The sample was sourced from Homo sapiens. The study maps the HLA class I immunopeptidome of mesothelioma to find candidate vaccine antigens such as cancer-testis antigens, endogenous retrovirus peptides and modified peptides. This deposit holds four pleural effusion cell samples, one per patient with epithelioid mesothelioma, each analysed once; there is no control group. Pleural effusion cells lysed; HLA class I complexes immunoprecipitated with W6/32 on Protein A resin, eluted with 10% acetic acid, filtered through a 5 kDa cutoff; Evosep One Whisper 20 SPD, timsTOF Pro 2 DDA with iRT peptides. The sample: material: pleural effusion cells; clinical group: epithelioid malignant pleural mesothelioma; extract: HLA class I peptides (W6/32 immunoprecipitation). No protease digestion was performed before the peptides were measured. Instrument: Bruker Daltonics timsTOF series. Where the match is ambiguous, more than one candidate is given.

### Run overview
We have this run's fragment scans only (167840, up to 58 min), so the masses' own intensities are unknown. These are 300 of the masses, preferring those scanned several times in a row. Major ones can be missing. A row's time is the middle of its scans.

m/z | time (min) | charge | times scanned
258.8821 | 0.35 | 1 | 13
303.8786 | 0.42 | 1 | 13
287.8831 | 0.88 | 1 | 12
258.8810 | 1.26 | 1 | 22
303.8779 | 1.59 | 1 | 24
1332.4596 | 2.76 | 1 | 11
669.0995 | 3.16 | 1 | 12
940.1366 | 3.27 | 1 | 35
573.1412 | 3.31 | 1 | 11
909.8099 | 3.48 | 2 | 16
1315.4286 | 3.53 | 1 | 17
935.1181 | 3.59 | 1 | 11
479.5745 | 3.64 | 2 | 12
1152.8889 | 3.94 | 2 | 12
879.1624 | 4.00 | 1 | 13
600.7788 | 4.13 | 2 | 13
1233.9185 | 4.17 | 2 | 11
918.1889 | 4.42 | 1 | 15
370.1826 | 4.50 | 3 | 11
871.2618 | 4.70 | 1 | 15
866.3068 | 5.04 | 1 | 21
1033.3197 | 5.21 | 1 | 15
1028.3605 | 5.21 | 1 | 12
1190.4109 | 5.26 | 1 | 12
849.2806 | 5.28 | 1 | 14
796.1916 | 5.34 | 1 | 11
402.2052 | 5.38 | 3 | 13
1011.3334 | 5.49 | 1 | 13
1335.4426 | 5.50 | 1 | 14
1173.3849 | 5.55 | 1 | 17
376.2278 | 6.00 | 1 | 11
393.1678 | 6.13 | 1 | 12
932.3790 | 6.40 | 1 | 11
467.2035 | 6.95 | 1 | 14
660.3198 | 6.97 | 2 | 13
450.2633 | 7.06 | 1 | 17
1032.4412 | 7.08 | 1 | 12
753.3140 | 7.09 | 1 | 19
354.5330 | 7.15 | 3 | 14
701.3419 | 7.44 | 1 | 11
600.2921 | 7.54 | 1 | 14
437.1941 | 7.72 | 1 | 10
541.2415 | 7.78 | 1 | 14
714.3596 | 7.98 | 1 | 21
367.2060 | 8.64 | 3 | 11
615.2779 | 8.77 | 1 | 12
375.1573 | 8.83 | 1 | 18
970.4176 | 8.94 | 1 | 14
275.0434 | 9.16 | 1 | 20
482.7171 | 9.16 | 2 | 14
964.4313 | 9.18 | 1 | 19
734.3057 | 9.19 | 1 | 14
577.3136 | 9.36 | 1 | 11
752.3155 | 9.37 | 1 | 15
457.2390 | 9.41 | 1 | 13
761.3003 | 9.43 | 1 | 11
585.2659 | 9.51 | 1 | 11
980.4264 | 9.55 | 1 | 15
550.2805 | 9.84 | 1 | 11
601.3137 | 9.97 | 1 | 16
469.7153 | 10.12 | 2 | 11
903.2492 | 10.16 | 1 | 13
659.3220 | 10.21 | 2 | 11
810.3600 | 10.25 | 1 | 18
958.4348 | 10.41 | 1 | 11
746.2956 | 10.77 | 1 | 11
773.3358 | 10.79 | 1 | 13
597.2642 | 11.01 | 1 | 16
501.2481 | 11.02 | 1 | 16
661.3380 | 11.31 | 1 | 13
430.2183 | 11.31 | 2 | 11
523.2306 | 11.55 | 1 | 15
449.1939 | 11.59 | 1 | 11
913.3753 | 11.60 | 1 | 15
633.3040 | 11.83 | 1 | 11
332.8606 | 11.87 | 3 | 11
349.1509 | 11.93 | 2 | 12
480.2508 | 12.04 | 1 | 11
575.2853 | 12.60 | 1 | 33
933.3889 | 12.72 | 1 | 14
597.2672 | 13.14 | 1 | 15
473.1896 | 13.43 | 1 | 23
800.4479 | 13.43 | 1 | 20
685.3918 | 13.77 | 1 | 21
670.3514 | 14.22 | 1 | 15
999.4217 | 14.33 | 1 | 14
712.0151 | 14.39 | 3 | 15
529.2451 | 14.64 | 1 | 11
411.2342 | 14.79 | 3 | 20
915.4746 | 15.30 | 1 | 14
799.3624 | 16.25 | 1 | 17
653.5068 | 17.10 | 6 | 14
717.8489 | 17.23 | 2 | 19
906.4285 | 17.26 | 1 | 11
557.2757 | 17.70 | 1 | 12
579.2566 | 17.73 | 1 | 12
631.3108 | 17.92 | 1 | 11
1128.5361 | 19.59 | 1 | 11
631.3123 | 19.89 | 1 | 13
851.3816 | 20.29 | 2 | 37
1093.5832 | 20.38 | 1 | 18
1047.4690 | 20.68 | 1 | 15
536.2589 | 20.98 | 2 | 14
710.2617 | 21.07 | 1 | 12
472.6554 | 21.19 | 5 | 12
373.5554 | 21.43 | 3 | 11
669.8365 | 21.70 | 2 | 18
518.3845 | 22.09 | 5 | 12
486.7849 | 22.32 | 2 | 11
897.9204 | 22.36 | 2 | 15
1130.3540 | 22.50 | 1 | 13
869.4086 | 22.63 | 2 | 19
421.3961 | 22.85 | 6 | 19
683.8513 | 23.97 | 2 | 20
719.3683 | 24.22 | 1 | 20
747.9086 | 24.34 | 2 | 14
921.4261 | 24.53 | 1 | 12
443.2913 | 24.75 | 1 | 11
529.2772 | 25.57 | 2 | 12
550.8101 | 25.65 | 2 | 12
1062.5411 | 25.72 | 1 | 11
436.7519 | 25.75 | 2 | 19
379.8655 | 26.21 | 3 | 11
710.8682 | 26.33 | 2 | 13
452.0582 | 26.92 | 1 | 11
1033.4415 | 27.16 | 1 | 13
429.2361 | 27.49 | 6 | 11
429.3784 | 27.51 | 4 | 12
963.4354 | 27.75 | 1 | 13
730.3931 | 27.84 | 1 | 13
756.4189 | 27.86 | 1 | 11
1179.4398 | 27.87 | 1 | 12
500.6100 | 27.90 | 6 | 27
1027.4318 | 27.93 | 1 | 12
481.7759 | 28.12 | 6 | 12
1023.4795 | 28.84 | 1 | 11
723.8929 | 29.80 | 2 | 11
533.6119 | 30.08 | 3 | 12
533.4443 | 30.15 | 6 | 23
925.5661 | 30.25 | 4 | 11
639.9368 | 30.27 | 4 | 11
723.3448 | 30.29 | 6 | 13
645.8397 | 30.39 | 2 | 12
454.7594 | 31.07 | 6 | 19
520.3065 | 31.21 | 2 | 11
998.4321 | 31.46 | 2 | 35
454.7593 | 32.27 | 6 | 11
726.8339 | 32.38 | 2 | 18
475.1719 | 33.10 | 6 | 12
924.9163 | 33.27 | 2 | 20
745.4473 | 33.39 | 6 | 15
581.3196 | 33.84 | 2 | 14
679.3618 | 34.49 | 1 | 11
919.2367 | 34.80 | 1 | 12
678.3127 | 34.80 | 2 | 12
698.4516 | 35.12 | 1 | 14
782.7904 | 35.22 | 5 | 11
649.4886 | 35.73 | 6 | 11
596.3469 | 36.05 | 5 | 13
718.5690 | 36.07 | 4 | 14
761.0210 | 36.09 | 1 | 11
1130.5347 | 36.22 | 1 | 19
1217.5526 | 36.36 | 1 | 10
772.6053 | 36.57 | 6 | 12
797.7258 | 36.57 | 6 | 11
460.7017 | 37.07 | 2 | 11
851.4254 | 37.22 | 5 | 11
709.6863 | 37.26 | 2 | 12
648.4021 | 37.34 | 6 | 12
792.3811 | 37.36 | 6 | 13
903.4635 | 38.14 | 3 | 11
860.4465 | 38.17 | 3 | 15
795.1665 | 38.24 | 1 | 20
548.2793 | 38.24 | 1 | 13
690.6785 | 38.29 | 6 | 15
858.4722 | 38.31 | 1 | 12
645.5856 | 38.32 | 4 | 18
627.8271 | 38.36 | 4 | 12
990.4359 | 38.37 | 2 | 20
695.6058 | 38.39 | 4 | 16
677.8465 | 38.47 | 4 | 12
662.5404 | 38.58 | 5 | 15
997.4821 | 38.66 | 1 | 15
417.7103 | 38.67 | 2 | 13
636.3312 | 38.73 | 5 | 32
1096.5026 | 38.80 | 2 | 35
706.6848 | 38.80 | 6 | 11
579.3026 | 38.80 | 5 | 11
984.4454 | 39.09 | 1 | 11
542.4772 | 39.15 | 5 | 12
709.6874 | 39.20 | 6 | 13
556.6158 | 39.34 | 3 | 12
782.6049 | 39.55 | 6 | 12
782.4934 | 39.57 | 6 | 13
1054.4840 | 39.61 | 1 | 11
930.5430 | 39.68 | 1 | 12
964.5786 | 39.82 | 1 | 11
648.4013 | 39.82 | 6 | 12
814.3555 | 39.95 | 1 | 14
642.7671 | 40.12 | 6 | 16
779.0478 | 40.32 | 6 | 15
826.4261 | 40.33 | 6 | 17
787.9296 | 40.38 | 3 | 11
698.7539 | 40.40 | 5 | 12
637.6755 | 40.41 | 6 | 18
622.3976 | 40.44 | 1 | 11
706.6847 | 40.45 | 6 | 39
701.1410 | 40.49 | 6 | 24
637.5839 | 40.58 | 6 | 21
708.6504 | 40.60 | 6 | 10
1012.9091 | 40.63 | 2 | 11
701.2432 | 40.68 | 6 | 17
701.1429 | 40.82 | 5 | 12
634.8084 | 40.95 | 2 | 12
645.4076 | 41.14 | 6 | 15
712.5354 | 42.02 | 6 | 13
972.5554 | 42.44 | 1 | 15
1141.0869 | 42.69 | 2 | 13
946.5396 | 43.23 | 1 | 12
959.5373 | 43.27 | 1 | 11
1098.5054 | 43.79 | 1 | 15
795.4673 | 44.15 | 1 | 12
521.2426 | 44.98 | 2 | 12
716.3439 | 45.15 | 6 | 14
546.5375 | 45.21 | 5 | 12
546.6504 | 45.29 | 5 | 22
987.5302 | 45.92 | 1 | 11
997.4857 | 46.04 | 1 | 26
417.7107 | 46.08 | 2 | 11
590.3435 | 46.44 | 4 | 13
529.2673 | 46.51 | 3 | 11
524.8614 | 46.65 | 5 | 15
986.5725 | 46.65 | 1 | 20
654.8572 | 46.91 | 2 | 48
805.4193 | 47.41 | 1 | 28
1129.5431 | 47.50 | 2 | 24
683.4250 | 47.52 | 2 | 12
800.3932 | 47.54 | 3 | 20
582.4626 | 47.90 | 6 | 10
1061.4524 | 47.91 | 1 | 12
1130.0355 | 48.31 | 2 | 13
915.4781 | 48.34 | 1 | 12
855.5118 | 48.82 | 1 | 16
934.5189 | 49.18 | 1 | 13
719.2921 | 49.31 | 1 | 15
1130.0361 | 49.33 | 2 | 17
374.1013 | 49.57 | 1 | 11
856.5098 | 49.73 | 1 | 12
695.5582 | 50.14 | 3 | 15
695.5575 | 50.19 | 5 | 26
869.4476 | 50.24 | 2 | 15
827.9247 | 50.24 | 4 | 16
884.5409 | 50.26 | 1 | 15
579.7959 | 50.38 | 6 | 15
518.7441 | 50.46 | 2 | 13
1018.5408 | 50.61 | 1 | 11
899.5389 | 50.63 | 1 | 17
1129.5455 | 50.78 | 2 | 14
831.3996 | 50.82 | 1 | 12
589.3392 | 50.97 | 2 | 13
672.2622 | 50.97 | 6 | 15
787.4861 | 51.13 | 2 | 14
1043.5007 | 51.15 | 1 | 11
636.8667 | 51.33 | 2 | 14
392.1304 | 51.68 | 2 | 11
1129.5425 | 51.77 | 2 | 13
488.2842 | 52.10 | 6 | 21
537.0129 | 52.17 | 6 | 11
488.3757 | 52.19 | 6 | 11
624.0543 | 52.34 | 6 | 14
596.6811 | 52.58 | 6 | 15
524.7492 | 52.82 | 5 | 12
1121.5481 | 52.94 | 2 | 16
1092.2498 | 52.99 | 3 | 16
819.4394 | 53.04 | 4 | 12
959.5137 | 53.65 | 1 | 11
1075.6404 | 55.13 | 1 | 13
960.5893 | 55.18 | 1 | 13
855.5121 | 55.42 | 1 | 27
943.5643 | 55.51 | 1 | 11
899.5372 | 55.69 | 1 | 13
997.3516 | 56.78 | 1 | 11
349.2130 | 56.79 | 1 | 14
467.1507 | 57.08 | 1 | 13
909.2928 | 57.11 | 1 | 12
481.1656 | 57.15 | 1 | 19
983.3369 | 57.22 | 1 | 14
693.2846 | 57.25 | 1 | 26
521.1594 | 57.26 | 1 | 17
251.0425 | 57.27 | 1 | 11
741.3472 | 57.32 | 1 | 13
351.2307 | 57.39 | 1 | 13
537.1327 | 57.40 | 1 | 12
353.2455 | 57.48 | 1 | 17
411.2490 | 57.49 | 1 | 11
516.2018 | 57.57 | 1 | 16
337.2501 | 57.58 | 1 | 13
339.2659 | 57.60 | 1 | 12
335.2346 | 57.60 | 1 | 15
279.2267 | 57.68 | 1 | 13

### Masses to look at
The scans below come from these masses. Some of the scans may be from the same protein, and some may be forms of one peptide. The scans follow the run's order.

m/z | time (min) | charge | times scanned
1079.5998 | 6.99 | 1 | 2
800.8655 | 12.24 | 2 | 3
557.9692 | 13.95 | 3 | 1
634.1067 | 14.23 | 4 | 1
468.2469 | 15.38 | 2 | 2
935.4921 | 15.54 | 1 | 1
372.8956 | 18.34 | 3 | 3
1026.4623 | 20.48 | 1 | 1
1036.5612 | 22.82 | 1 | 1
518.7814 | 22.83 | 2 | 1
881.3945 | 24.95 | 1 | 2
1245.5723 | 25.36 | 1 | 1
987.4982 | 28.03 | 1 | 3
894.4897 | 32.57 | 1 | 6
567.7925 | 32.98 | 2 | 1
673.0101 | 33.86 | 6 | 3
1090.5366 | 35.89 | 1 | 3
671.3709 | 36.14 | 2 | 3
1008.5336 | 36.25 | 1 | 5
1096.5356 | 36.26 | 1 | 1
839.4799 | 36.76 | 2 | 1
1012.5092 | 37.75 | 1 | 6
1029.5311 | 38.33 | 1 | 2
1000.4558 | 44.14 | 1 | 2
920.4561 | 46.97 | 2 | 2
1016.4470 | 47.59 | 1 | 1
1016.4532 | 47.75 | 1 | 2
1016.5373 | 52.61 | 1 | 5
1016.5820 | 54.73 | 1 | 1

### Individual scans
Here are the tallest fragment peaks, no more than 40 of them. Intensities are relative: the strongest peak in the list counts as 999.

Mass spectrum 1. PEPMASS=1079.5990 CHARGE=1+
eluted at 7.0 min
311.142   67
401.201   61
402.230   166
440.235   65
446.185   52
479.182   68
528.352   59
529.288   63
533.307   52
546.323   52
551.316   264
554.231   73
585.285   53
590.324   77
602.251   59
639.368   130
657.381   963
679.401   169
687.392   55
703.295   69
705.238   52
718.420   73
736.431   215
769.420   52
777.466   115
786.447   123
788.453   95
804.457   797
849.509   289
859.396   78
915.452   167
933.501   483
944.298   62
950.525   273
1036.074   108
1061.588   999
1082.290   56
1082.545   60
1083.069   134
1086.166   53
Identified fragments: y4 at 551.32, y5 +K at 679.40, y6 +G at 736.43, y7 +I at 849.51, b4 at 401.20, b5 +K at 529.29, b6 +K at 657.38, b7 +F at 804.46, b8 +E at 933.50, y4-H2O at 533.31, y6-H2O at 718.42, b7-H2O at 786.45, p-H2O at 1061.59
Peptide: ETIGKKFEK
Probability correct: 0.99
From: X-ray repair cross-complementing protein 5 (XRCC5, P13010)

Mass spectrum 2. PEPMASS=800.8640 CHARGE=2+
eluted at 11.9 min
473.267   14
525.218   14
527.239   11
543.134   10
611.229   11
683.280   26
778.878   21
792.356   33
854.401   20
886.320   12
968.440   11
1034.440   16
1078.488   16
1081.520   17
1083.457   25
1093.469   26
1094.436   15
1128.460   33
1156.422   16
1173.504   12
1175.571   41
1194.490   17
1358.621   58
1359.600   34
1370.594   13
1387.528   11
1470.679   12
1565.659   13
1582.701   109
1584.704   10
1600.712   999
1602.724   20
Identified fragments: y5 at 473.27, y8 +HED at 854.40, y9 +N at 968.44, y10 +D at 1083.46, y12 +FQ at 1358.62, b9 at 1128.46, y11-NH3 at 1194.49, b12-H2O(2+) at 683.28, p-NH3(2+) at 792.36, p at 1600.71
Peptide: EIFQDNHEDGPTAK
Probability correct: 0.90
From: X-ray repair cross-complementing protein 5 (XRCC5, P13010)

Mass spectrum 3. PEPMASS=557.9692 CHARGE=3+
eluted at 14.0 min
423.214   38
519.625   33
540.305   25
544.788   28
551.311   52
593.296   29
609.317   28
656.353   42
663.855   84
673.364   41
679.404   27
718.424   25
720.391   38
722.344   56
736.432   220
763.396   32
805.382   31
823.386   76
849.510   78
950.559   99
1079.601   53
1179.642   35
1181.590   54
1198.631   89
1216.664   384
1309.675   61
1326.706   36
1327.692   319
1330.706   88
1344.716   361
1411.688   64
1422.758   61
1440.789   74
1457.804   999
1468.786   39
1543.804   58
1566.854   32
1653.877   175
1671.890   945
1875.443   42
Against scan 1, the neutral mass is about 592.29 Da heavier. Shared peaks include that scan's y4, y5, y6 and y7.
Identified fragments: y3 +FEK at 423.21, y4 +K at 551.31, y5 +K at 679.40, y6 +G at 736.43, y7 +I at 849.51, y8 +T at 950.56, y9 +E at 1079.60, y9(2+) at 540.31, y10 +H at 1216.66, y11 +Q at 1344.72, y12 +I at 1457.80, y13(3+) +V at 519.63, b5 at 593.30, b6 +E at 722.34, b7 +T at 823.39, b13(2+) at 763.40, y6-H2O at 718.42, y10-H2O at 1198.63, y11-H2O at 1326.71, y11-NH3 at 1327.69, y11-H2O(2+) at 663.86, y12-NH3 at 1440.79, y12-H2O(2+) at 720.39, b7-H2O at 805.38, p at 1671.89
Peptide: DVIQHETIGKKFEK
Probability correct: 0.99
From: X-ray repair cross-complementing protein 5 (XRCC5, P13010)

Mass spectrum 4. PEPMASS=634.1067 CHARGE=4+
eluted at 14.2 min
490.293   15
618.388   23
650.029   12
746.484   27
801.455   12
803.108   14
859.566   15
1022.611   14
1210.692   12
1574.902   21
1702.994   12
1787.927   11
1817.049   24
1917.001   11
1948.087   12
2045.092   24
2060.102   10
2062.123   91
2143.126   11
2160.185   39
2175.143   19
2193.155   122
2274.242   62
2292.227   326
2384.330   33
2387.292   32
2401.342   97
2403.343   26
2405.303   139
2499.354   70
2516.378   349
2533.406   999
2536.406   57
Identified fragments: y4 at 490.29, y5 +K at 618.39, y6 +K at 746.48, y7 +L at 859.57, y13 at 1574.90, y14 +K at 1702.99, y15 +N at 1817.05, y16 +M at 1948.09, y16(3+) at 650.03, y17 +N at 2062.12, y18 +M at 2193.16, y19 +V at 2292.23, y20 +I at 2405.30, b15 at 1787.93, b20 at 2401.34, y17-NH3 at 2045.09, y18-H2O at 2175.14, y20-H2O at 2387.29, b20-NH3 at 2384.33, p at 2533.41
Peptide: KIVMNMNKSTRAHYLKKTKKN
Probability correct: 0.99
From: Very-long-chain 3-oxoacyl-CoA reductase (HSD17B12, Q53GQ0)

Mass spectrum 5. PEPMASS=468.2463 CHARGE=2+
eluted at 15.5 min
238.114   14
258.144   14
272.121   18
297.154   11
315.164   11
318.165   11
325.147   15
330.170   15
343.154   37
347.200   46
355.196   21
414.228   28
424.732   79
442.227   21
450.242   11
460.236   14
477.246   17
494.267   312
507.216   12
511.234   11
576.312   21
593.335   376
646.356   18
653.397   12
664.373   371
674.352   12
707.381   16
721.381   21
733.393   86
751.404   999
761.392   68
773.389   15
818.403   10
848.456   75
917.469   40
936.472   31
Identified fragments: y3 +ATR at 347.20, y4 +F at 494.27, y5 +V at 593.34, y6 +A at 664.37, y7 +S at 751.40, y8 +P at 848.46, y8(2+) at 424.73, b3 +SPS at 272.12, b4 +A at 343.15, b5 +V at 442.23, y3-NH3 at 330.17, y4-NH3 at 477.25, y5-NH3 at 576.31, y6-H2O at 646.36, y7-H2O at 733.39, b4-H2O at 325.15, a4 at 315.16, a5 at 414.23, int SAV at 258.14, int PSAV at 355.20
Peptide: SPSAVFATR
Probability correct: 0.99
From: Selenoprotein N (SELENON, Q9NZV5)

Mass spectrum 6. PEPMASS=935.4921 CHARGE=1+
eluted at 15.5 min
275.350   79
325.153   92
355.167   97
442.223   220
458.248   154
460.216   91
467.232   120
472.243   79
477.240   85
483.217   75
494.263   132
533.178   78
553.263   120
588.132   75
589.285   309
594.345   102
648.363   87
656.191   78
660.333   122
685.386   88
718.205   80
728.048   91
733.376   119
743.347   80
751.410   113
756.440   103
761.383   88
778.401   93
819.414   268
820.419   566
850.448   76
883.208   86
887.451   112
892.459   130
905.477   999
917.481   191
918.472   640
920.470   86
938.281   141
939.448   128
Same neutral mass as scan 5, at another charge and at about the same time. Recurring here: scan 5's b5, y4 and y7.
Identified fragments: y4 at 494.26, y7 +SAV at 751.41, b5 at 442.22, b6 +F at 589.29, b7 +A at 660.33, b8 +T at 761.38, y4-NH3 at 477.24, y7-H2O at 733.38, b4-H2O at 325.15, b8-H2O at 743.35, p-H2O at 917.48, p-NH3 at 918.47
Peptide: SPSAVFATR
Probability correct: 0.99
From: Selenoprotein N (SELENON, Q9NZV5)

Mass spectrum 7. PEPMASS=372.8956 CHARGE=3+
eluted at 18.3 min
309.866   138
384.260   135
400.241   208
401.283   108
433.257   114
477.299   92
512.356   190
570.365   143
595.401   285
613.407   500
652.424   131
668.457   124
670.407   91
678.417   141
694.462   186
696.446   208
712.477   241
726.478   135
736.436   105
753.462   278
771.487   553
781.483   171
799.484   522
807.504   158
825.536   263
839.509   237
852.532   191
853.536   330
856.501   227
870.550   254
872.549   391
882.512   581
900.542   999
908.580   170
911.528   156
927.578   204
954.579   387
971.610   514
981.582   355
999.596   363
Identified fragments: b3 +RVK at 384.26, b4 +K at 512.36, b5 +T at 613.41, b6 +W at 799.48, b6(2+) at 400.24, b7 +T at 900.54, b8 +V at 999.60, b5-H2O at 595.40, b6-H2O at 781.48, b7-H2O at 882.51, b8-H2O at 981.58, a6 at 771.49, a8 at 971.61
Peptide: RVKKTWTVV
Probability correct: 0.98
From: X-ray repair cross-complementing protein 5 (XRCC5, P13010)

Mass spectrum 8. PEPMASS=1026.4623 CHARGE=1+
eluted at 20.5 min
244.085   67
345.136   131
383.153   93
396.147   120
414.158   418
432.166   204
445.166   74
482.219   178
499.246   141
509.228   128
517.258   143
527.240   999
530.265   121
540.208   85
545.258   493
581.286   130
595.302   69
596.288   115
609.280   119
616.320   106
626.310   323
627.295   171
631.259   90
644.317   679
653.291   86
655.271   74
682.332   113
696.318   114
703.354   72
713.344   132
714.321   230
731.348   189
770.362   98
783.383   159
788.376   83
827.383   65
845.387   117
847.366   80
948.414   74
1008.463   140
Identified fragments: y4 at 383.15, y5 +V at 482.22, y6 +I at 595.30, y7 +S at 682.33, y8 +T at 783.38, b2 +NE at 244.09, b3 +T at 345.14, b4 +S at 432.17, b5 +I at 545.26, b6 +V at 644.32, b7 +S at 731.35, b8 +G at 788.38, b9 +G at 845.39, b5-H2O at 527.24, b6-H2O at 626.31, b6-NH3 at 627.30, b7-H2O at 713.34, b7-NH3 at 714.32, b8-H2O at 770.36, b9-H2O at 827.38, a5 at 517.26, a6 at 616.32, a7 at 703.35, p-H2O at 1008.46
Peptide: NETSIVSGGY
Probability correct: 0.99
From: Arfaptin-2 (ARFIP2, P53365)

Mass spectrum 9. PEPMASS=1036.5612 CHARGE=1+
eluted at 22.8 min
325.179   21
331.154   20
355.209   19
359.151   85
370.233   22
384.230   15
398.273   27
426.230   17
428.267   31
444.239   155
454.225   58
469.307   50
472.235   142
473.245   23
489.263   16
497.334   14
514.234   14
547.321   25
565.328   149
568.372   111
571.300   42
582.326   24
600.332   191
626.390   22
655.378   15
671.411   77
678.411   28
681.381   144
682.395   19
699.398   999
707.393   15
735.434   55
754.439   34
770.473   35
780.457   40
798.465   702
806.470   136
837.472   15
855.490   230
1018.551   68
Identified fragments: y5 at 565.33, y6 +L at 678.41, y7 +G at 735.43, y8 +A at 806.47, b4 at 359.15, b5 +L at 472.24, b6 +K at 600.33, b7 +V at 699.40, b8 +V at 798.47, b9 +G at 855.49, b5-H2O at 454.23, b6-H2O at 582.33, b7-H2O at 681.38, b8-H2O at 780.46, b9-H2O at 837.47, a4 at 331.15, a5 at 444.24, a7 at 671.41, a8 at 770.47, p-H2O at 1018.55, int GLKV at 398.27, b5 isotope at 473.25, b7-H2O isotope at 682.40
Peptide: TEAGLKVVGY
Probability correct: 0.99
From: GSK3B-interacting protein (GSKIP, Q9P0R6)

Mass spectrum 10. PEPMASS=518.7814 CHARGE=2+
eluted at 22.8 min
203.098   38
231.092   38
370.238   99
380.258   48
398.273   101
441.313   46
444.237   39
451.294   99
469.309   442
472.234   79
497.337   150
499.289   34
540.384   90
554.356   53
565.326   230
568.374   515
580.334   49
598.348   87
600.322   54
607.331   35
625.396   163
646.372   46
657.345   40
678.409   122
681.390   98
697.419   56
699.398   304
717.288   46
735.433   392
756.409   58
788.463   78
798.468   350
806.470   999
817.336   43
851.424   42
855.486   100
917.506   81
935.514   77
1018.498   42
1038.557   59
The same neutral mass as scan 9, in a different charge state and at about the same time. Recurring here: scan 9's b6, b7, b8, b9, y5, y6, y7 and y8.
Identified fragments: y5 at 565.33, y6 +L at 678.41, y7 +G at 735.43, y8 +A at 806.47, y9 +E at 935.51, b2 +TE at 231.09, b5 +AGL at 472.23, b6 +K at 600.32, b7 +V at 699.40, b8 +V at 798.47, b9 +G at 855.49, y9-H2O at 917.51, b7-H2O at 681.39, a2 at 203.10, a5 at 444.24, int AGLK at 370.24, int GLKV at 398.27
Peptide: TEAGLKVVGY
Probability correct: 0.99
From: GSK3B-interacting protein (GSKIP, Q9P0R6)

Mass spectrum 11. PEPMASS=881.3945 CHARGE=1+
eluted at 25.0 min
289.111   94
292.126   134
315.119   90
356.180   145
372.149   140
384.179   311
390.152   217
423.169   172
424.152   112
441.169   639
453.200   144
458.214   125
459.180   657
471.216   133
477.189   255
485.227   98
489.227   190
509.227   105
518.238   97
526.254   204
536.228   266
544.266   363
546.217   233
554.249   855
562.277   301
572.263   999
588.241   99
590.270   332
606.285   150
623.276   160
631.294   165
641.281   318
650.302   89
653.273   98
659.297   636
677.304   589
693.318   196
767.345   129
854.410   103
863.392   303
Identified fragments: y2 +SW at 292.13, y6 at 606.29, y7 +S at 693.32, b5 at 390.15, b6 +S at 477.19, b7 +I at 590.27, b8 +S at 677.30, b5-H2O at 372.15, b6-H2O at 459.18, b7-H2O at 572.26, b8-H2O at 659.30, a7 at 562.28, p-H2O at 863.39, int SGGS at 289.11
Peptide: STSGGSISW
Probability correct: 0.95
From: Mitochondrial inner membrane m-AAA protease component paraplegin (SPG7, Q9UQ90)

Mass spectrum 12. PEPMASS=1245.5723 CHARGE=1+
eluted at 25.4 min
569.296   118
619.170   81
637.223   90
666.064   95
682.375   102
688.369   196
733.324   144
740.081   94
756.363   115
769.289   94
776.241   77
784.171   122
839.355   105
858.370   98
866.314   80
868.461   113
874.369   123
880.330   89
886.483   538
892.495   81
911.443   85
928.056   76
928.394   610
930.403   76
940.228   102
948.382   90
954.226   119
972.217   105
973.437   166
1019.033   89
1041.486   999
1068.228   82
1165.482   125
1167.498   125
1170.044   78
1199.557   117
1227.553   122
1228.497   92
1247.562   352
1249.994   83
Identified fragments: y6 at 688.37, y8 +PT at 886.48, b9 at 928.39, b10 +L at 1041.49, y8-H2O at 868.46, b8-H2O at 839.36, p-H2O at 1227.55, int PTGNKA at 569.30
Peptide: DEDPTGNKALW
Probability correct: 0.90
From: Splicing factor 3B subunit 3 (SF3B3, Q15393)

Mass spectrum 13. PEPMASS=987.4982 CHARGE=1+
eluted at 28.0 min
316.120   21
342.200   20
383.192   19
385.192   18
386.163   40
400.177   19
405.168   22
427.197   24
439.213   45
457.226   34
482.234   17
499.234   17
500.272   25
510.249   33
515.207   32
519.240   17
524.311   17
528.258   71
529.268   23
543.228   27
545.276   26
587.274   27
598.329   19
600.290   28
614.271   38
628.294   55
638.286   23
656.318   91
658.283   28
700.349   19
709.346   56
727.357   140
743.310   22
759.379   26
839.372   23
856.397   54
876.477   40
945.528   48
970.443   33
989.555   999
Identified fragments: y7 at 759.38, b3 +EVI at 342.20, b4 +D at 457.23, b5 +A at 528.26, b6 +Q at 656.32, b7 +A at 727.36, b8 +E at 856.40, y6-H2O at 628.29, b4-H2O at 439.21, b5-H2O at 510.25, b7-H2O at 709.35, b8-NH3 at 839.37, a5 at 500.27, int DAQA at 386.16, int AQAE at 400.18, b5 isotope at 529.27
Peptide: EVIDAQAEL
Probability correct: 0.99
From: BTB/POZ domain-containing protein 3 (BTBD3, Q9Y2F9)

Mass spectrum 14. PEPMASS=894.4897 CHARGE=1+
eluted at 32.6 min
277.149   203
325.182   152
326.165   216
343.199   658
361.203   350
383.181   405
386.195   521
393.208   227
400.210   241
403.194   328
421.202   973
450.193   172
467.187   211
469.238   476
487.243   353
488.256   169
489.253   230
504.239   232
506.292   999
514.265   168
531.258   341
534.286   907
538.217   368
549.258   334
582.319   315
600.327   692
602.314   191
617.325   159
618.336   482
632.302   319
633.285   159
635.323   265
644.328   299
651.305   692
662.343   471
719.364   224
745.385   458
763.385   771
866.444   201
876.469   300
Identified fragments: y3 +QTI at 361.20, y6 +SGI at 618.34, b2 +YI at 277.15, b4 +SG at 421.20, b5 +I at 534.29, b6 +Q at 662.34, b7 +T at 763.39, y6-H2O at 600.33, b4-H2O at 403.19, b6-H2O at 644.33, b7-H2O at 745.39, a4 at 393.21, a5 at 506.29, p-H2O at 876.47, int SGIQ at 386.20, int GIQT at 400.21
Peptide: YISGIQTI
Probability correct: 0.95
From: Splicing factor 3B subunit 3 (SF3B3, Q15393)

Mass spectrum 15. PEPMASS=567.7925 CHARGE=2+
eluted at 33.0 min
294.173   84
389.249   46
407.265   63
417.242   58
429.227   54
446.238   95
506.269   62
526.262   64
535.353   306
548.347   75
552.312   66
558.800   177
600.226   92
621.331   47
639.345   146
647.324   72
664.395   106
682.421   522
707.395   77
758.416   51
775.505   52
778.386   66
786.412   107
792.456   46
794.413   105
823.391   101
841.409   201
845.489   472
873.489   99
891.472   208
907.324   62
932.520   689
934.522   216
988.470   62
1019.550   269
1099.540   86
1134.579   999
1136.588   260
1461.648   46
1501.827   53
Identified fragments: y2 +FK at 294.17, y3 +I at 407.27, y4 +K at 535.35, y5 +F at 682.42, y6 +Y at 845.49, y7 +S at 932.52, y8 +S at 1019.55, b5 at 600.23, b7 +KI at 841.41, b8 +F at 988.47, y3-H2O at 389.25, b7-H2O at 823.39, p-H2O(2+) at 558.80, p at 1134.58, int SYFK at 526.26, int YFKI at 552.31
Peptide: DSSYFKIFK
Probability correct: 0.99
From: Dehydrogenase/reductase SDR family member 7 (DHRS7, Q9Y394)

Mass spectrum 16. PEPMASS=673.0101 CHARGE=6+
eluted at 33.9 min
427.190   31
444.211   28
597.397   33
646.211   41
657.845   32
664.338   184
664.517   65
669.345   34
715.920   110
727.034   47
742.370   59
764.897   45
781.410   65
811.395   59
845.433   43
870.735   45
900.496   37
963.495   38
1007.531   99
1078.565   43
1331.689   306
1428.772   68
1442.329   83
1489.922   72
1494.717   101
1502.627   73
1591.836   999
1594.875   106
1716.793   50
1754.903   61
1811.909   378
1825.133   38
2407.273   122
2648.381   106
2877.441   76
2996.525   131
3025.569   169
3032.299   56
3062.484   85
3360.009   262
Identified fragments: none
Peptide: unassigned

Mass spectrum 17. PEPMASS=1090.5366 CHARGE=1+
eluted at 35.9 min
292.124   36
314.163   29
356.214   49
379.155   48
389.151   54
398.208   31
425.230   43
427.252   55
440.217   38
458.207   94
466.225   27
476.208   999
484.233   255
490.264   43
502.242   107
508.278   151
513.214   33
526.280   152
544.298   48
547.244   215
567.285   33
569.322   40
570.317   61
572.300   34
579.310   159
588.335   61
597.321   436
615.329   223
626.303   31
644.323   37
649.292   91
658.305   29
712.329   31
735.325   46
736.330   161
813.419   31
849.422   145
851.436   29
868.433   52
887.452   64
Identified fragments: y2 +SW at 292.12, y3 +S at 379.16, y4 +P at 476.21, y5 +A at 547.24, y7 +ST at 735.33, b3 +EII at 356.21, b5 +ST at 544.30, b6 +A at 615.33, b5-H2O at 526.28, b6-H2O at 597.32, b9-H2O at 868.43
Peptide: EIISTAPSSW
Probability correct: 0.99
From: BCL-6 corepressor (BCOR, Q6W2J9)

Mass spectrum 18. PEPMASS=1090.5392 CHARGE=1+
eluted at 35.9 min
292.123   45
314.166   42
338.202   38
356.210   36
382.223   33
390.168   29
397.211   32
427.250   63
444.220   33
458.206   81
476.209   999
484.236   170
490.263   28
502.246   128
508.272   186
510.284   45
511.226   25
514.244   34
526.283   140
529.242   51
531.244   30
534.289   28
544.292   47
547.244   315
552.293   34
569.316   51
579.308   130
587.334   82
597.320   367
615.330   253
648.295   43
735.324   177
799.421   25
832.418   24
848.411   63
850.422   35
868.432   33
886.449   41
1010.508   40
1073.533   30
Same precursor as scan 17 and at about the same time. Recurring here: scan 17's b3, b5, b6, y2, y4, y5 and y7.
Identified fragments: y2 +SW at 292.12, y4 +PS at 476.21, y5 +A at 547.24, y6 +T at 648.30, y7 +S at 735.32, y8 +I at 848.41, b3 +EII at 356.21, b5 +ST at 544.29, b6 +A at 615.33, b8 +PS at 799.42, b9 +S at 886.45, y4-H2O at 458.21, y5-H2O at 529.24, b5-H2O at 526.28, b6-H2O at 597.32, b9-H2O at 868.43, a6 at 587.33
Peptide: EIISTAPSSW
Probability correct: 0.99
From: BCL-6 corepressor (BCOR, Q6W2J9)

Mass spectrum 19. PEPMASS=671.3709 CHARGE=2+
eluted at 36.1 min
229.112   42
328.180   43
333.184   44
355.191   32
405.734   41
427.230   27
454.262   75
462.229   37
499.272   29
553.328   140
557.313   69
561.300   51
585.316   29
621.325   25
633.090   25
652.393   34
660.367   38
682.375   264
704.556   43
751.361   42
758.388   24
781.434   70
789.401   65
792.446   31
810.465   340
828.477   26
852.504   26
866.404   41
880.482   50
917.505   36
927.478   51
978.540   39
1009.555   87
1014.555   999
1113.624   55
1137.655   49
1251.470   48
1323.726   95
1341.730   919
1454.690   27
Identified fragments: y2 +KW at 333.18, y3 +E at 462.23, y4 +V at 561.30, y5 +V at 660.37, y6 +E at 789.40, y7 +K at 917.51, y8 +P at 1014.56, y9 +V at 1113.62, y9(2+) at 557.31, b2 +DL at 229.11, b3 +V at 328.18, b5 +PK at 553.33, b6 +E at 682.38, b7 +V at 781.43, b8 +V at 880.48, b9 +E at 1009.56, b10 +K at 1137.66, y8-NH3(2+) at 499.27, a8 at 852.50, p at 1341.73, int PKE at 355.19, int VPKE at 454.26
Peptide: DLVPKEVVEKW
Probability correct: 0.99
From: Guanine nucleotide-binding protein-like 3-like protein (GNL3L, Q9NVN8)

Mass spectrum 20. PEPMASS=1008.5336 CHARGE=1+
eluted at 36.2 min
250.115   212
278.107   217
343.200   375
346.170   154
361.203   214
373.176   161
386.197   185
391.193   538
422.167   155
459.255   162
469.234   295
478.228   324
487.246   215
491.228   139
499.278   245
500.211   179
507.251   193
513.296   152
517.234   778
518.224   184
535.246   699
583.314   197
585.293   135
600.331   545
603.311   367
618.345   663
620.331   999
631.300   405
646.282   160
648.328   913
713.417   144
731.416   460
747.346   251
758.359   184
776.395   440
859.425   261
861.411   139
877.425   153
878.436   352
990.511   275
Relative to scan 14, the neutral mass is about 114.04 Da heavier. Shared peaks include that scan's y3 and y6. Moved by the same mass: scan 14's b2 to 391.19 (b3 here), b4 to 535.25 (b5 here), b5 to 648.33 (b6 here), b6 to 776.40 (b7 here), b7 to 877.43 (b8 here).
Identified fragments: y3 +QTI at 361.20, y6 +SGI at 618.35, y7 +I at 731.42, b2 +NY at 278.11, b3 +I at 391.19, b4 +S at 478.23, b5 +G at 535.25, b6 +I at 648.33, b7 +Q at 776.40, b8 +T at 877.43, y5-H2O at 513.30, y6-H2O at 600.33, y7-H2O at 713.42, b5-H2O at 517.23, b5-NH3 at 518.22, b6-NH3 at 631.30, b7-H2O at 758.36, b8-H2O at 859.43, a2 at 250.12, a5 at 507.25, a6 at 620.33, p-H2O at 990.51, int SGIQ at 386.20
Peptide: NYISGIQTI
Probability correct: 0.99
From: Splicing factor 3B subunit 3 (SF3B3, Q15393)

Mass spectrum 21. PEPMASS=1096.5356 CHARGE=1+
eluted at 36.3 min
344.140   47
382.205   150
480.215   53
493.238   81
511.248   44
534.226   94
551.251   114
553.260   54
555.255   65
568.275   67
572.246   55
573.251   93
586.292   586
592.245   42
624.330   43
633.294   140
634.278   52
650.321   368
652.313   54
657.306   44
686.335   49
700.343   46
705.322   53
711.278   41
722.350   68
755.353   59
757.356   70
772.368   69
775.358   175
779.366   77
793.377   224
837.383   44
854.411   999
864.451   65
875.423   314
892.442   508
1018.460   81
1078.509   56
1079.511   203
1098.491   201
Identified fragments: y5 at 586.29, y6 +N at 700.34, y7 +G at 757.36, y8 +P at 854.41, b5 at 511.25, b7 +PN at 722.35, b8 +A at 793.38, b9 +V at 892.44, y8-NH3 at 837.38, b5-H2O at 493.24, b7-NH3 at 705.32, b8-H2O at 775.36, b9-NH3 at 875.42, a9 at 864.45, p-H2O at 1078.51, p-NH3 at 1079.51, int LPGN at 382.21, int PGNPN at 480.22, int PGNPNA at 551.25
Peptide: ELPGNPNAVW
Probability correct: 0.99
From: Splicing factor 3B subunit 3 (SF3B3, Q15393)

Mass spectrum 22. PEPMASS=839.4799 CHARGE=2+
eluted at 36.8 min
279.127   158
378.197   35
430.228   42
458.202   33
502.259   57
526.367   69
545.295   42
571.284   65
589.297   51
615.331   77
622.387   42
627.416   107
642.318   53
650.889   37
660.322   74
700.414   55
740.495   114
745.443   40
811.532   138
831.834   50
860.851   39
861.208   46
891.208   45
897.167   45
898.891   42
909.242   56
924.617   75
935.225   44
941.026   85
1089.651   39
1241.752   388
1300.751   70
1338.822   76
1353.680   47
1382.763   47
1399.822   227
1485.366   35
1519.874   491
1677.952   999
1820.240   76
Identified fragments: y2 +PY at 279.13, y3 +V at 378.20, y10 at 1089.65, y14 at 1519.87, b6 at 589.30, b7 +A at 660.32, b13 at 1300.75, b13(2+) at 650.89, b14 +V at 1399.82, b14(2+) at 700.41, b5-H2O at 458.20, b6-H2O at 571.28, b7-H2O at 642.32, b14-NH3 at 1382.76, p at 1677.95, int PGYLA at 502.26
Peptide: SAPGYLAITKKVAVPY
Probability correct: 0.90
From: Carboxypeptidase E (CPE, P16870)

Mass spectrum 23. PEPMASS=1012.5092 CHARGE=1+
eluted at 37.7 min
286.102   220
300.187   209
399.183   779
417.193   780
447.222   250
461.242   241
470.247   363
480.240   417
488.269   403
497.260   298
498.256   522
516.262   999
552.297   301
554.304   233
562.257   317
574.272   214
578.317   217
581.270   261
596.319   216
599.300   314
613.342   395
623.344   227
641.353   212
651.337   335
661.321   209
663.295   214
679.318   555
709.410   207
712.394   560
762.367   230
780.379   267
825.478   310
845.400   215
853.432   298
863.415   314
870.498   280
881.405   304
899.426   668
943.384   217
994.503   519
Identified fragments: y4 at 497.26, y5 +V at 596.32, y6 +L at 709.41, b4 at 417.19, b5 +V at 516.26, b6 +Y at 679.32, b7 +T at 780.38, b8 +T at 881.41, y5-H2O at 578.32, b4-H2O at 399.18, b5-H2O at 498.26, b6-H2O at 661.32, b7-H2O at 762.37, b8-H2O at 863.42, a5 at 488.27, a6 at 651.34, a8 at 853.43, p-H2O at 994.50, int SLV at 300.19
Peptide: SESLVYTTL
Probability correct: 0.99
From: Splicing factor 3B subunit 3 (SF3B3, Q15393)

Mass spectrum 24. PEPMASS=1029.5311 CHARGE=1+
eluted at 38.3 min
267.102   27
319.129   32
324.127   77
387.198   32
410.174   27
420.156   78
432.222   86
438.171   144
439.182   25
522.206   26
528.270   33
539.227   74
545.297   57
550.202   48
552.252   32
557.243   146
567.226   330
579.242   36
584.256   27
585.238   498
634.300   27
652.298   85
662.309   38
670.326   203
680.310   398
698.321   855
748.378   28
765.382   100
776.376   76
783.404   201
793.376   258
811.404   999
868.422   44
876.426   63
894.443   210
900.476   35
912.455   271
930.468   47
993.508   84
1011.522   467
Identified fragments: y8 at 900.48, b2 +EH at 267.10, b3 +G at 324.13, b4 +N at 438.17, b5 +F at 585.24, b6 +L at 698.32, b7 +I at 811.40, b8 +T at 912.46, b4-H2O at 420.16, b5-H2O at 567.23, b6-H2O at 680.31, b8-H2O at 894.44, a4 at 410.17, a5 at 557.24, a6 at 670.33, a7 at 783.40, p-H2O at 1011.52, int GNFL at 432.22, b4 isotope at 439.18
Peptide: EHGNFLITV
Probability correct: 0.99
From: Splicing factor 3B subunit 3 (SF3B3, Q15393)

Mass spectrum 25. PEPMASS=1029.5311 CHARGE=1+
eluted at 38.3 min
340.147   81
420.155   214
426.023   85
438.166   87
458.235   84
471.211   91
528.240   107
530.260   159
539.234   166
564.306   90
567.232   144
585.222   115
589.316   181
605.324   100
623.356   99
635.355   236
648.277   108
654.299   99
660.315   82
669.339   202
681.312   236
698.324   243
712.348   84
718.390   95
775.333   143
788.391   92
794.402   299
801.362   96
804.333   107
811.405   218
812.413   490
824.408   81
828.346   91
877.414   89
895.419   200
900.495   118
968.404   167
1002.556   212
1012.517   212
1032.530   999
The same precursor as scan 24 and at about the same time. Recurring here: scan 24's b4, b6, b7 and y8.
Identified fragments: y8 at 900.50, b4 at 438.17, b5 +F at 585.22, b6 +L at 698.32, b7 +I at 811.41, b4-H2O at 420.16, b5-H2O at 567.23, b6-NH3 at 681.31, b7-NH3 at 794.40, b8-NH3 at 895.42, p-NH3 at 1012.52
Peptide: EHGNFLITV
Probability correct: 0.99
From: Splicing factor 3B subunit 3 (SF3B3, Q15393)

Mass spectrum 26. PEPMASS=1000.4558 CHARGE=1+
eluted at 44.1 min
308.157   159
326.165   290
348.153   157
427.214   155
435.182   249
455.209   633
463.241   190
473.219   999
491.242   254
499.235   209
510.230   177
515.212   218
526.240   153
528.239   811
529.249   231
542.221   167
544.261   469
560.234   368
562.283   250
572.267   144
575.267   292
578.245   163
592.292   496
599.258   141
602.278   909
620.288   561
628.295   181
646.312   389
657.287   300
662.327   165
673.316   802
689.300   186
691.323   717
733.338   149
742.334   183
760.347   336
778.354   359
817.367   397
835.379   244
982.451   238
Identified fragments: y5 at 528.24, y6 +E at 657.29, b4 at 473.22, b5 +F at 620.29, b6 +A at 691.32, b7 +S at 778.35, b8 +G at 835.38, y5-H2O at 510.23, b4-H2O at 455.21, b5-H2O at 602.28, b6-H2O at 673.32, b7-H2O at 760.35, b8-H2O at 817.37, a5 at 592.29, p-H2O at 982.45, int EFA at 348.15, int EFAS at 435.18, int TLEF at 491.24, y5 isotope at 529.25
Peptide: ETLEFASGF
Probability correct: 0.99
From: Splicing factor 3B subunit 3 (SF3B3, Q15393)

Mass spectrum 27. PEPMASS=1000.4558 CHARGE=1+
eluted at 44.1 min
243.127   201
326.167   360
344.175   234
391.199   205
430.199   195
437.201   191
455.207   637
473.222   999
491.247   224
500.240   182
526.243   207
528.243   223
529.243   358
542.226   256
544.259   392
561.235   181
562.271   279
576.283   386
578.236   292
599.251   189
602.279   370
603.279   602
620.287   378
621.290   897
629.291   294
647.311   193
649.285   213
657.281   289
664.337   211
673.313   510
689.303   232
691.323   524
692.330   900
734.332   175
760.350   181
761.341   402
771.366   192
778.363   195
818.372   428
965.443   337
The same precursor as scan 26 and at about the same time. Shared peaks include that scan's b4, b5, b6, b7, y5 and y6.
Identified fragments: y5 at 528.24, y6 +E at 657.28, b3 +ETL at 344.18, b4 +E at 473.22, b5 +F at 620.29, b6 +A at 691.32, b7 +S at 778.36, b4-H2O at 455.21, b5-H2O at 602.28, b6-H2O at 673.31, b7-H2O at 760.35, int TLEF at 491.25
Peptide: ETLEFASGF
Probability correct: 0.99
From: Splicing factor 3B subunit 3 (SF3B3, Q15393)

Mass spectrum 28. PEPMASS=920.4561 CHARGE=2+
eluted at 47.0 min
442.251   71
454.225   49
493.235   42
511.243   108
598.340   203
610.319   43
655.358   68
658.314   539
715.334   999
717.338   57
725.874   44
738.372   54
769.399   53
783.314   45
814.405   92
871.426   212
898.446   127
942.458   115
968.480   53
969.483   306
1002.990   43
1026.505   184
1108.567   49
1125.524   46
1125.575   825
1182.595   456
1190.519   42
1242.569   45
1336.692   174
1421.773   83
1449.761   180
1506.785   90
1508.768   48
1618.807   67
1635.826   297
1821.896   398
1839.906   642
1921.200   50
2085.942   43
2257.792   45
Identified fragments: y6 at 658.31, y7 +G at 715.33, y8 +V at 814.41, y9 +G at 871.43, y10 +A at 942.46, y13 +GNE at 1242.57, b3 +RVW at 442.25, b5 +GV at 598.34, b6 +G at 655.36, b7 +N at 769.40, b8 +E at 898.45, b9 +A at 969.48, b10 +G at 1026.51, b11 +V at 1125.58, b12 +G at 1182.60, b14 +PG at 1336.69, b15 +L at 1449.76, b16 +G at 1506.79, b17 +E at 1635.83, b11-NH3 at 1108.57, b17-NH3 at 1618.81, a15 at 1421.77, p at 1839.91, int PGLGE at 454.23
Peptide: RVWGVGNEAGVGPGLGEW
Probability correct: 0.99
From: Very-long-chain 3-oxoacyl-CoA reductase (HSD17B12, Q53GQ0)

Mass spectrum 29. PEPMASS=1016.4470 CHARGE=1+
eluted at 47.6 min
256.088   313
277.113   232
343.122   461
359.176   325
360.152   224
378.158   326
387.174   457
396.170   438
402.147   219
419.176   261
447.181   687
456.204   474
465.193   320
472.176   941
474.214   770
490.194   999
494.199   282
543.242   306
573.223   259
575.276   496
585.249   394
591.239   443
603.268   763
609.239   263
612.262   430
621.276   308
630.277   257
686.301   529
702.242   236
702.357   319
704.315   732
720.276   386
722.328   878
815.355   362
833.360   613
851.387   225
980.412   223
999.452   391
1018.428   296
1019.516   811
Identified fragments: y3 +TEF at 396.17, y4 +F at 543.24, y5 +S at 630.28, b4 at 387.17, b5 +S at 474.21, b6 +F at 621.28, b7 +T at 722.33, b8 +E at 851.39, y2-H2O at 277.11, y3-H2O at 378.16, y5-H2O at 612.26, b5-H2O at 456.20, b6-H2O at 603.27, b7-H2O at 704.32, b8-H2O at 833.36, p-NH3 at 999.45, int SFTE at 465.19
Peptide: DSAISFTEF
Probability correct: 0.99
From: Calcineurin B homologous protein 1 (CHP1, Q99653)

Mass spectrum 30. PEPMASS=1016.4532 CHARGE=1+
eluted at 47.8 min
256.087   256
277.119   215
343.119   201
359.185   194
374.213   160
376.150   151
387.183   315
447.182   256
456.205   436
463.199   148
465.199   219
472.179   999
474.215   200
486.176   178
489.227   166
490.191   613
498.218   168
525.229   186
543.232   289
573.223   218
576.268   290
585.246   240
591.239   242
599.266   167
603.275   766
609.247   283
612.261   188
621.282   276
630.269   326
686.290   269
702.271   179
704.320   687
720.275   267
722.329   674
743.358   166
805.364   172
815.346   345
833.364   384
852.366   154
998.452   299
The same precursor as scan 29 and at about the same time. The peaks in common include that scan's b4, b5, b6, b7 and y5.
Identified fragments: y5 at 630.27, y6 +I at 743.36, b4 at 387.18, b5 +S at 474.22, b6 +F at 621.28, b7 +T at 722.33, y2-H2O at 277.12, y4-H2O at 525.23, y5-H2O at 612.26, b5-H2O at 456.21, b6-H2O at 603.28, b7-H2O at 704.32, b8-H2O at 833.36, a4 at 359.19, int SFTE at 465.20
Peptide: DSAISFTEF
Probability correct: 0.99
From: Calcineurin B homologous protein 1 (CHP1, Q99653)

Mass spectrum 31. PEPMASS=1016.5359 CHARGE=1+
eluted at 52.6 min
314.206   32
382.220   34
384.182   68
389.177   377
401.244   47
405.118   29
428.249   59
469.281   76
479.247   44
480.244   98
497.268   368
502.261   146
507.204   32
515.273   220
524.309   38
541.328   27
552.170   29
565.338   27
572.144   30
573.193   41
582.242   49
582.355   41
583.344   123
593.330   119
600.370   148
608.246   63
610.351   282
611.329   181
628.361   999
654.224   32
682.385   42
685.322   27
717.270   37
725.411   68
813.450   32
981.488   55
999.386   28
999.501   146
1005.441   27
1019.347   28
Identified fragments: y3 +PSW at 389.18, y4 +L at 502.26, b3 +SII at 314.21, b5 +SN at 515.27, b6 +L at 628.36, b7 +P at 725.41, y6-H2O at 685.32, b5-H2O at 497.27, b6-H2O at 610.35, b6-NH3 at 611.33, a6 at 600.37, p-NH3 at 999.50, int IISN at 428.25
Peptide: SIISNLPSW
Probability correct: 0.99
From: Very-long-chain 3-oxoacyl-CoA reductase (HSD17B12, Q53GQ0)

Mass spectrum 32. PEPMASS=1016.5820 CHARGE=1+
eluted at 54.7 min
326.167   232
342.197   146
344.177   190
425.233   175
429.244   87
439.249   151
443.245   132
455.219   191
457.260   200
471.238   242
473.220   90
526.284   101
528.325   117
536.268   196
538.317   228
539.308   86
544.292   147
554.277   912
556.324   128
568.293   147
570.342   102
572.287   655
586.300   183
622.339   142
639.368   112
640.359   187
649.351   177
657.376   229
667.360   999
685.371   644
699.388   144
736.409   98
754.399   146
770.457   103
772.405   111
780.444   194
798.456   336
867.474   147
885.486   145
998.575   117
Identified fragments: b3 +EVI at 342.20, b4 +E at 471.24, b5 +T at 572.29, b6 +L at 685.37, b7 +L at 798.46, b8 +S at 885.49, y6-H2O at 657.38, y7-H2O at 770.46, b5-H2O at 554.28, b6-H2O at 667.36, b7-H2O at 780.44, b8-H2O at 867.47, a4 at 443.25, a5 at 544.29, p-H2O at 998.58, int IET-H2O at 326.17, int IET at 344.18, int IETL at 457.26
Peptide: EVIETLLSL
Probability correct: 0.95
Other possibilities: ELTLLSLDL (0.05)
More than one peptide fits the precursor and some of the fragments.
From: 26S proteasome non-ATPase regulatory subunit 12 (PSMD12, O00232)

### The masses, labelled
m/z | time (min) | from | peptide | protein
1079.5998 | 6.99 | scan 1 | ETIGKKFEK | XRCC5
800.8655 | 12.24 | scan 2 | EIFQDNHEDGPTAK | XRCC5
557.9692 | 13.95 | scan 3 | DVIQHETIGKKFEK | XRCC5
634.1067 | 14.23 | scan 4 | KIVMNMNKSTRAHYLKKTKKN | HSD17B12
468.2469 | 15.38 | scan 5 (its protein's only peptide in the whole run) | SPSAVFATR | SELENON (rests on one peptide)
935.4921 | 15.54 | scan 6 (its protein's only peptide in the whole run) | SPSAVFATR | SELENON (rests on one peptide)
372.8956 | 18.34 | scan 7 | RVKKTWTVV | XRCC5
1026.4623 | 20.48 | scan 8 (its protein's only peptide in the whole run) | NETSIVSGGY | ARFIP2 (rests on one peptide)
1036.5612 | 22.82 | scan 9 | TEAGLKVVGY | GSKIP
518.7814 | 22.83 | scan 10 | TEAGLKVVGY | GSKIP
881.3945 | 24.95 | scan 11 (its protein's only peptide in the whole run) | STSGGSISW | SPG7 (rests on one peptide)
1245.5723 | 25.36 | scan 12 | DEDPTGNKALW | SF3B3
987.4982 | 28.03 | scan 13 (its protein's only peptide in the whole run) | EVIDAQAEL | BTBD3 (rests on one peptide)
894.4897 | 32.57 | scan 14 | YISGIQTI | SF3B3
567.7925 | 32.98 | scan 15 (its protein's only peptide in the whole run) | DSSYFKIFK | DHRS7 (rests on one peptide)
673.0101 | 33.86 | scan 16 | not assigned | -
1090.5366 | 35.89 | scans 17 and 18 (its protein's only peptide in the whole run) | EIISTAPSSW | BCOR (rests on one peptide)
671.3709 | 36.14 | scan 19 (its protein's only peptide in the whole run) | DLVPKEVVEKW | GNL3L (rests on one peptide)
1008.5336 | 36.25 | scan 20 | NYISGIQTI | SF3B3
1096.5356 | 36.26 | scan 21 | ELPGNPNAVW | SF3B3
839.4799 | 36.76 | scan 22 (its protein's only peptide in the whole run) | SAPGYLAITKKVAVPY | CPE (rests on one peptide)
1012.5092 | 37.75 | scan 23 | SESLVYTTL | SF3B3
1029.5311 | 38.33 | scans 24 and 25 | EHGNFLITV | SF3B3
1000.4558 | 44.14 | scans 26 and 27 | ETLEFASGF | SF3B3
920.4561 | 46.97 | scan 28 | RVWGVGNEAGVGPGLGEW | HSD17B12
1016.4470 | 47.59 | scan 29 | DSAISFTEF | CHP1
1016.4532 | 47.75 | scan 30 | DSAISFTEF | CHP1
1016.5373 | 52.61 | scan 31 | SIISNLPSW | HSD17B12
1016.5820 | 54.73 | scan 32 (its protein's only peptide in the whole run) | EVIETLLSL | PSMD12 (rests on one peptide)

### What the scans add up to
- Scans 1, 2, 3 and 7: 4 peptides of X-ray repair cross-complementing protein 5 (XRCC5, P13010). These scans cover residues 116-129, 271-279 and 552-565 of its 732 residues.
- Scans 4, 28 and 31: 3 peptides of Very-long-chain 3-oxoacyl-CoA reductase (HSD17B12, Q53GQ0). These scans cover residues 35-52, 280-288 and 292-312 of its 312 residues.
- Scans 12, 14, 20, 21, 23, 24, 25, 26 and 27: 7 peptides of Splicing factor 3B subunit 3 (SF3B3, Q15393). These scans cover residues 230-238, 451-460, 737-745, 988-996, 1067-1077 and 1114-1122 of its 1217 residues.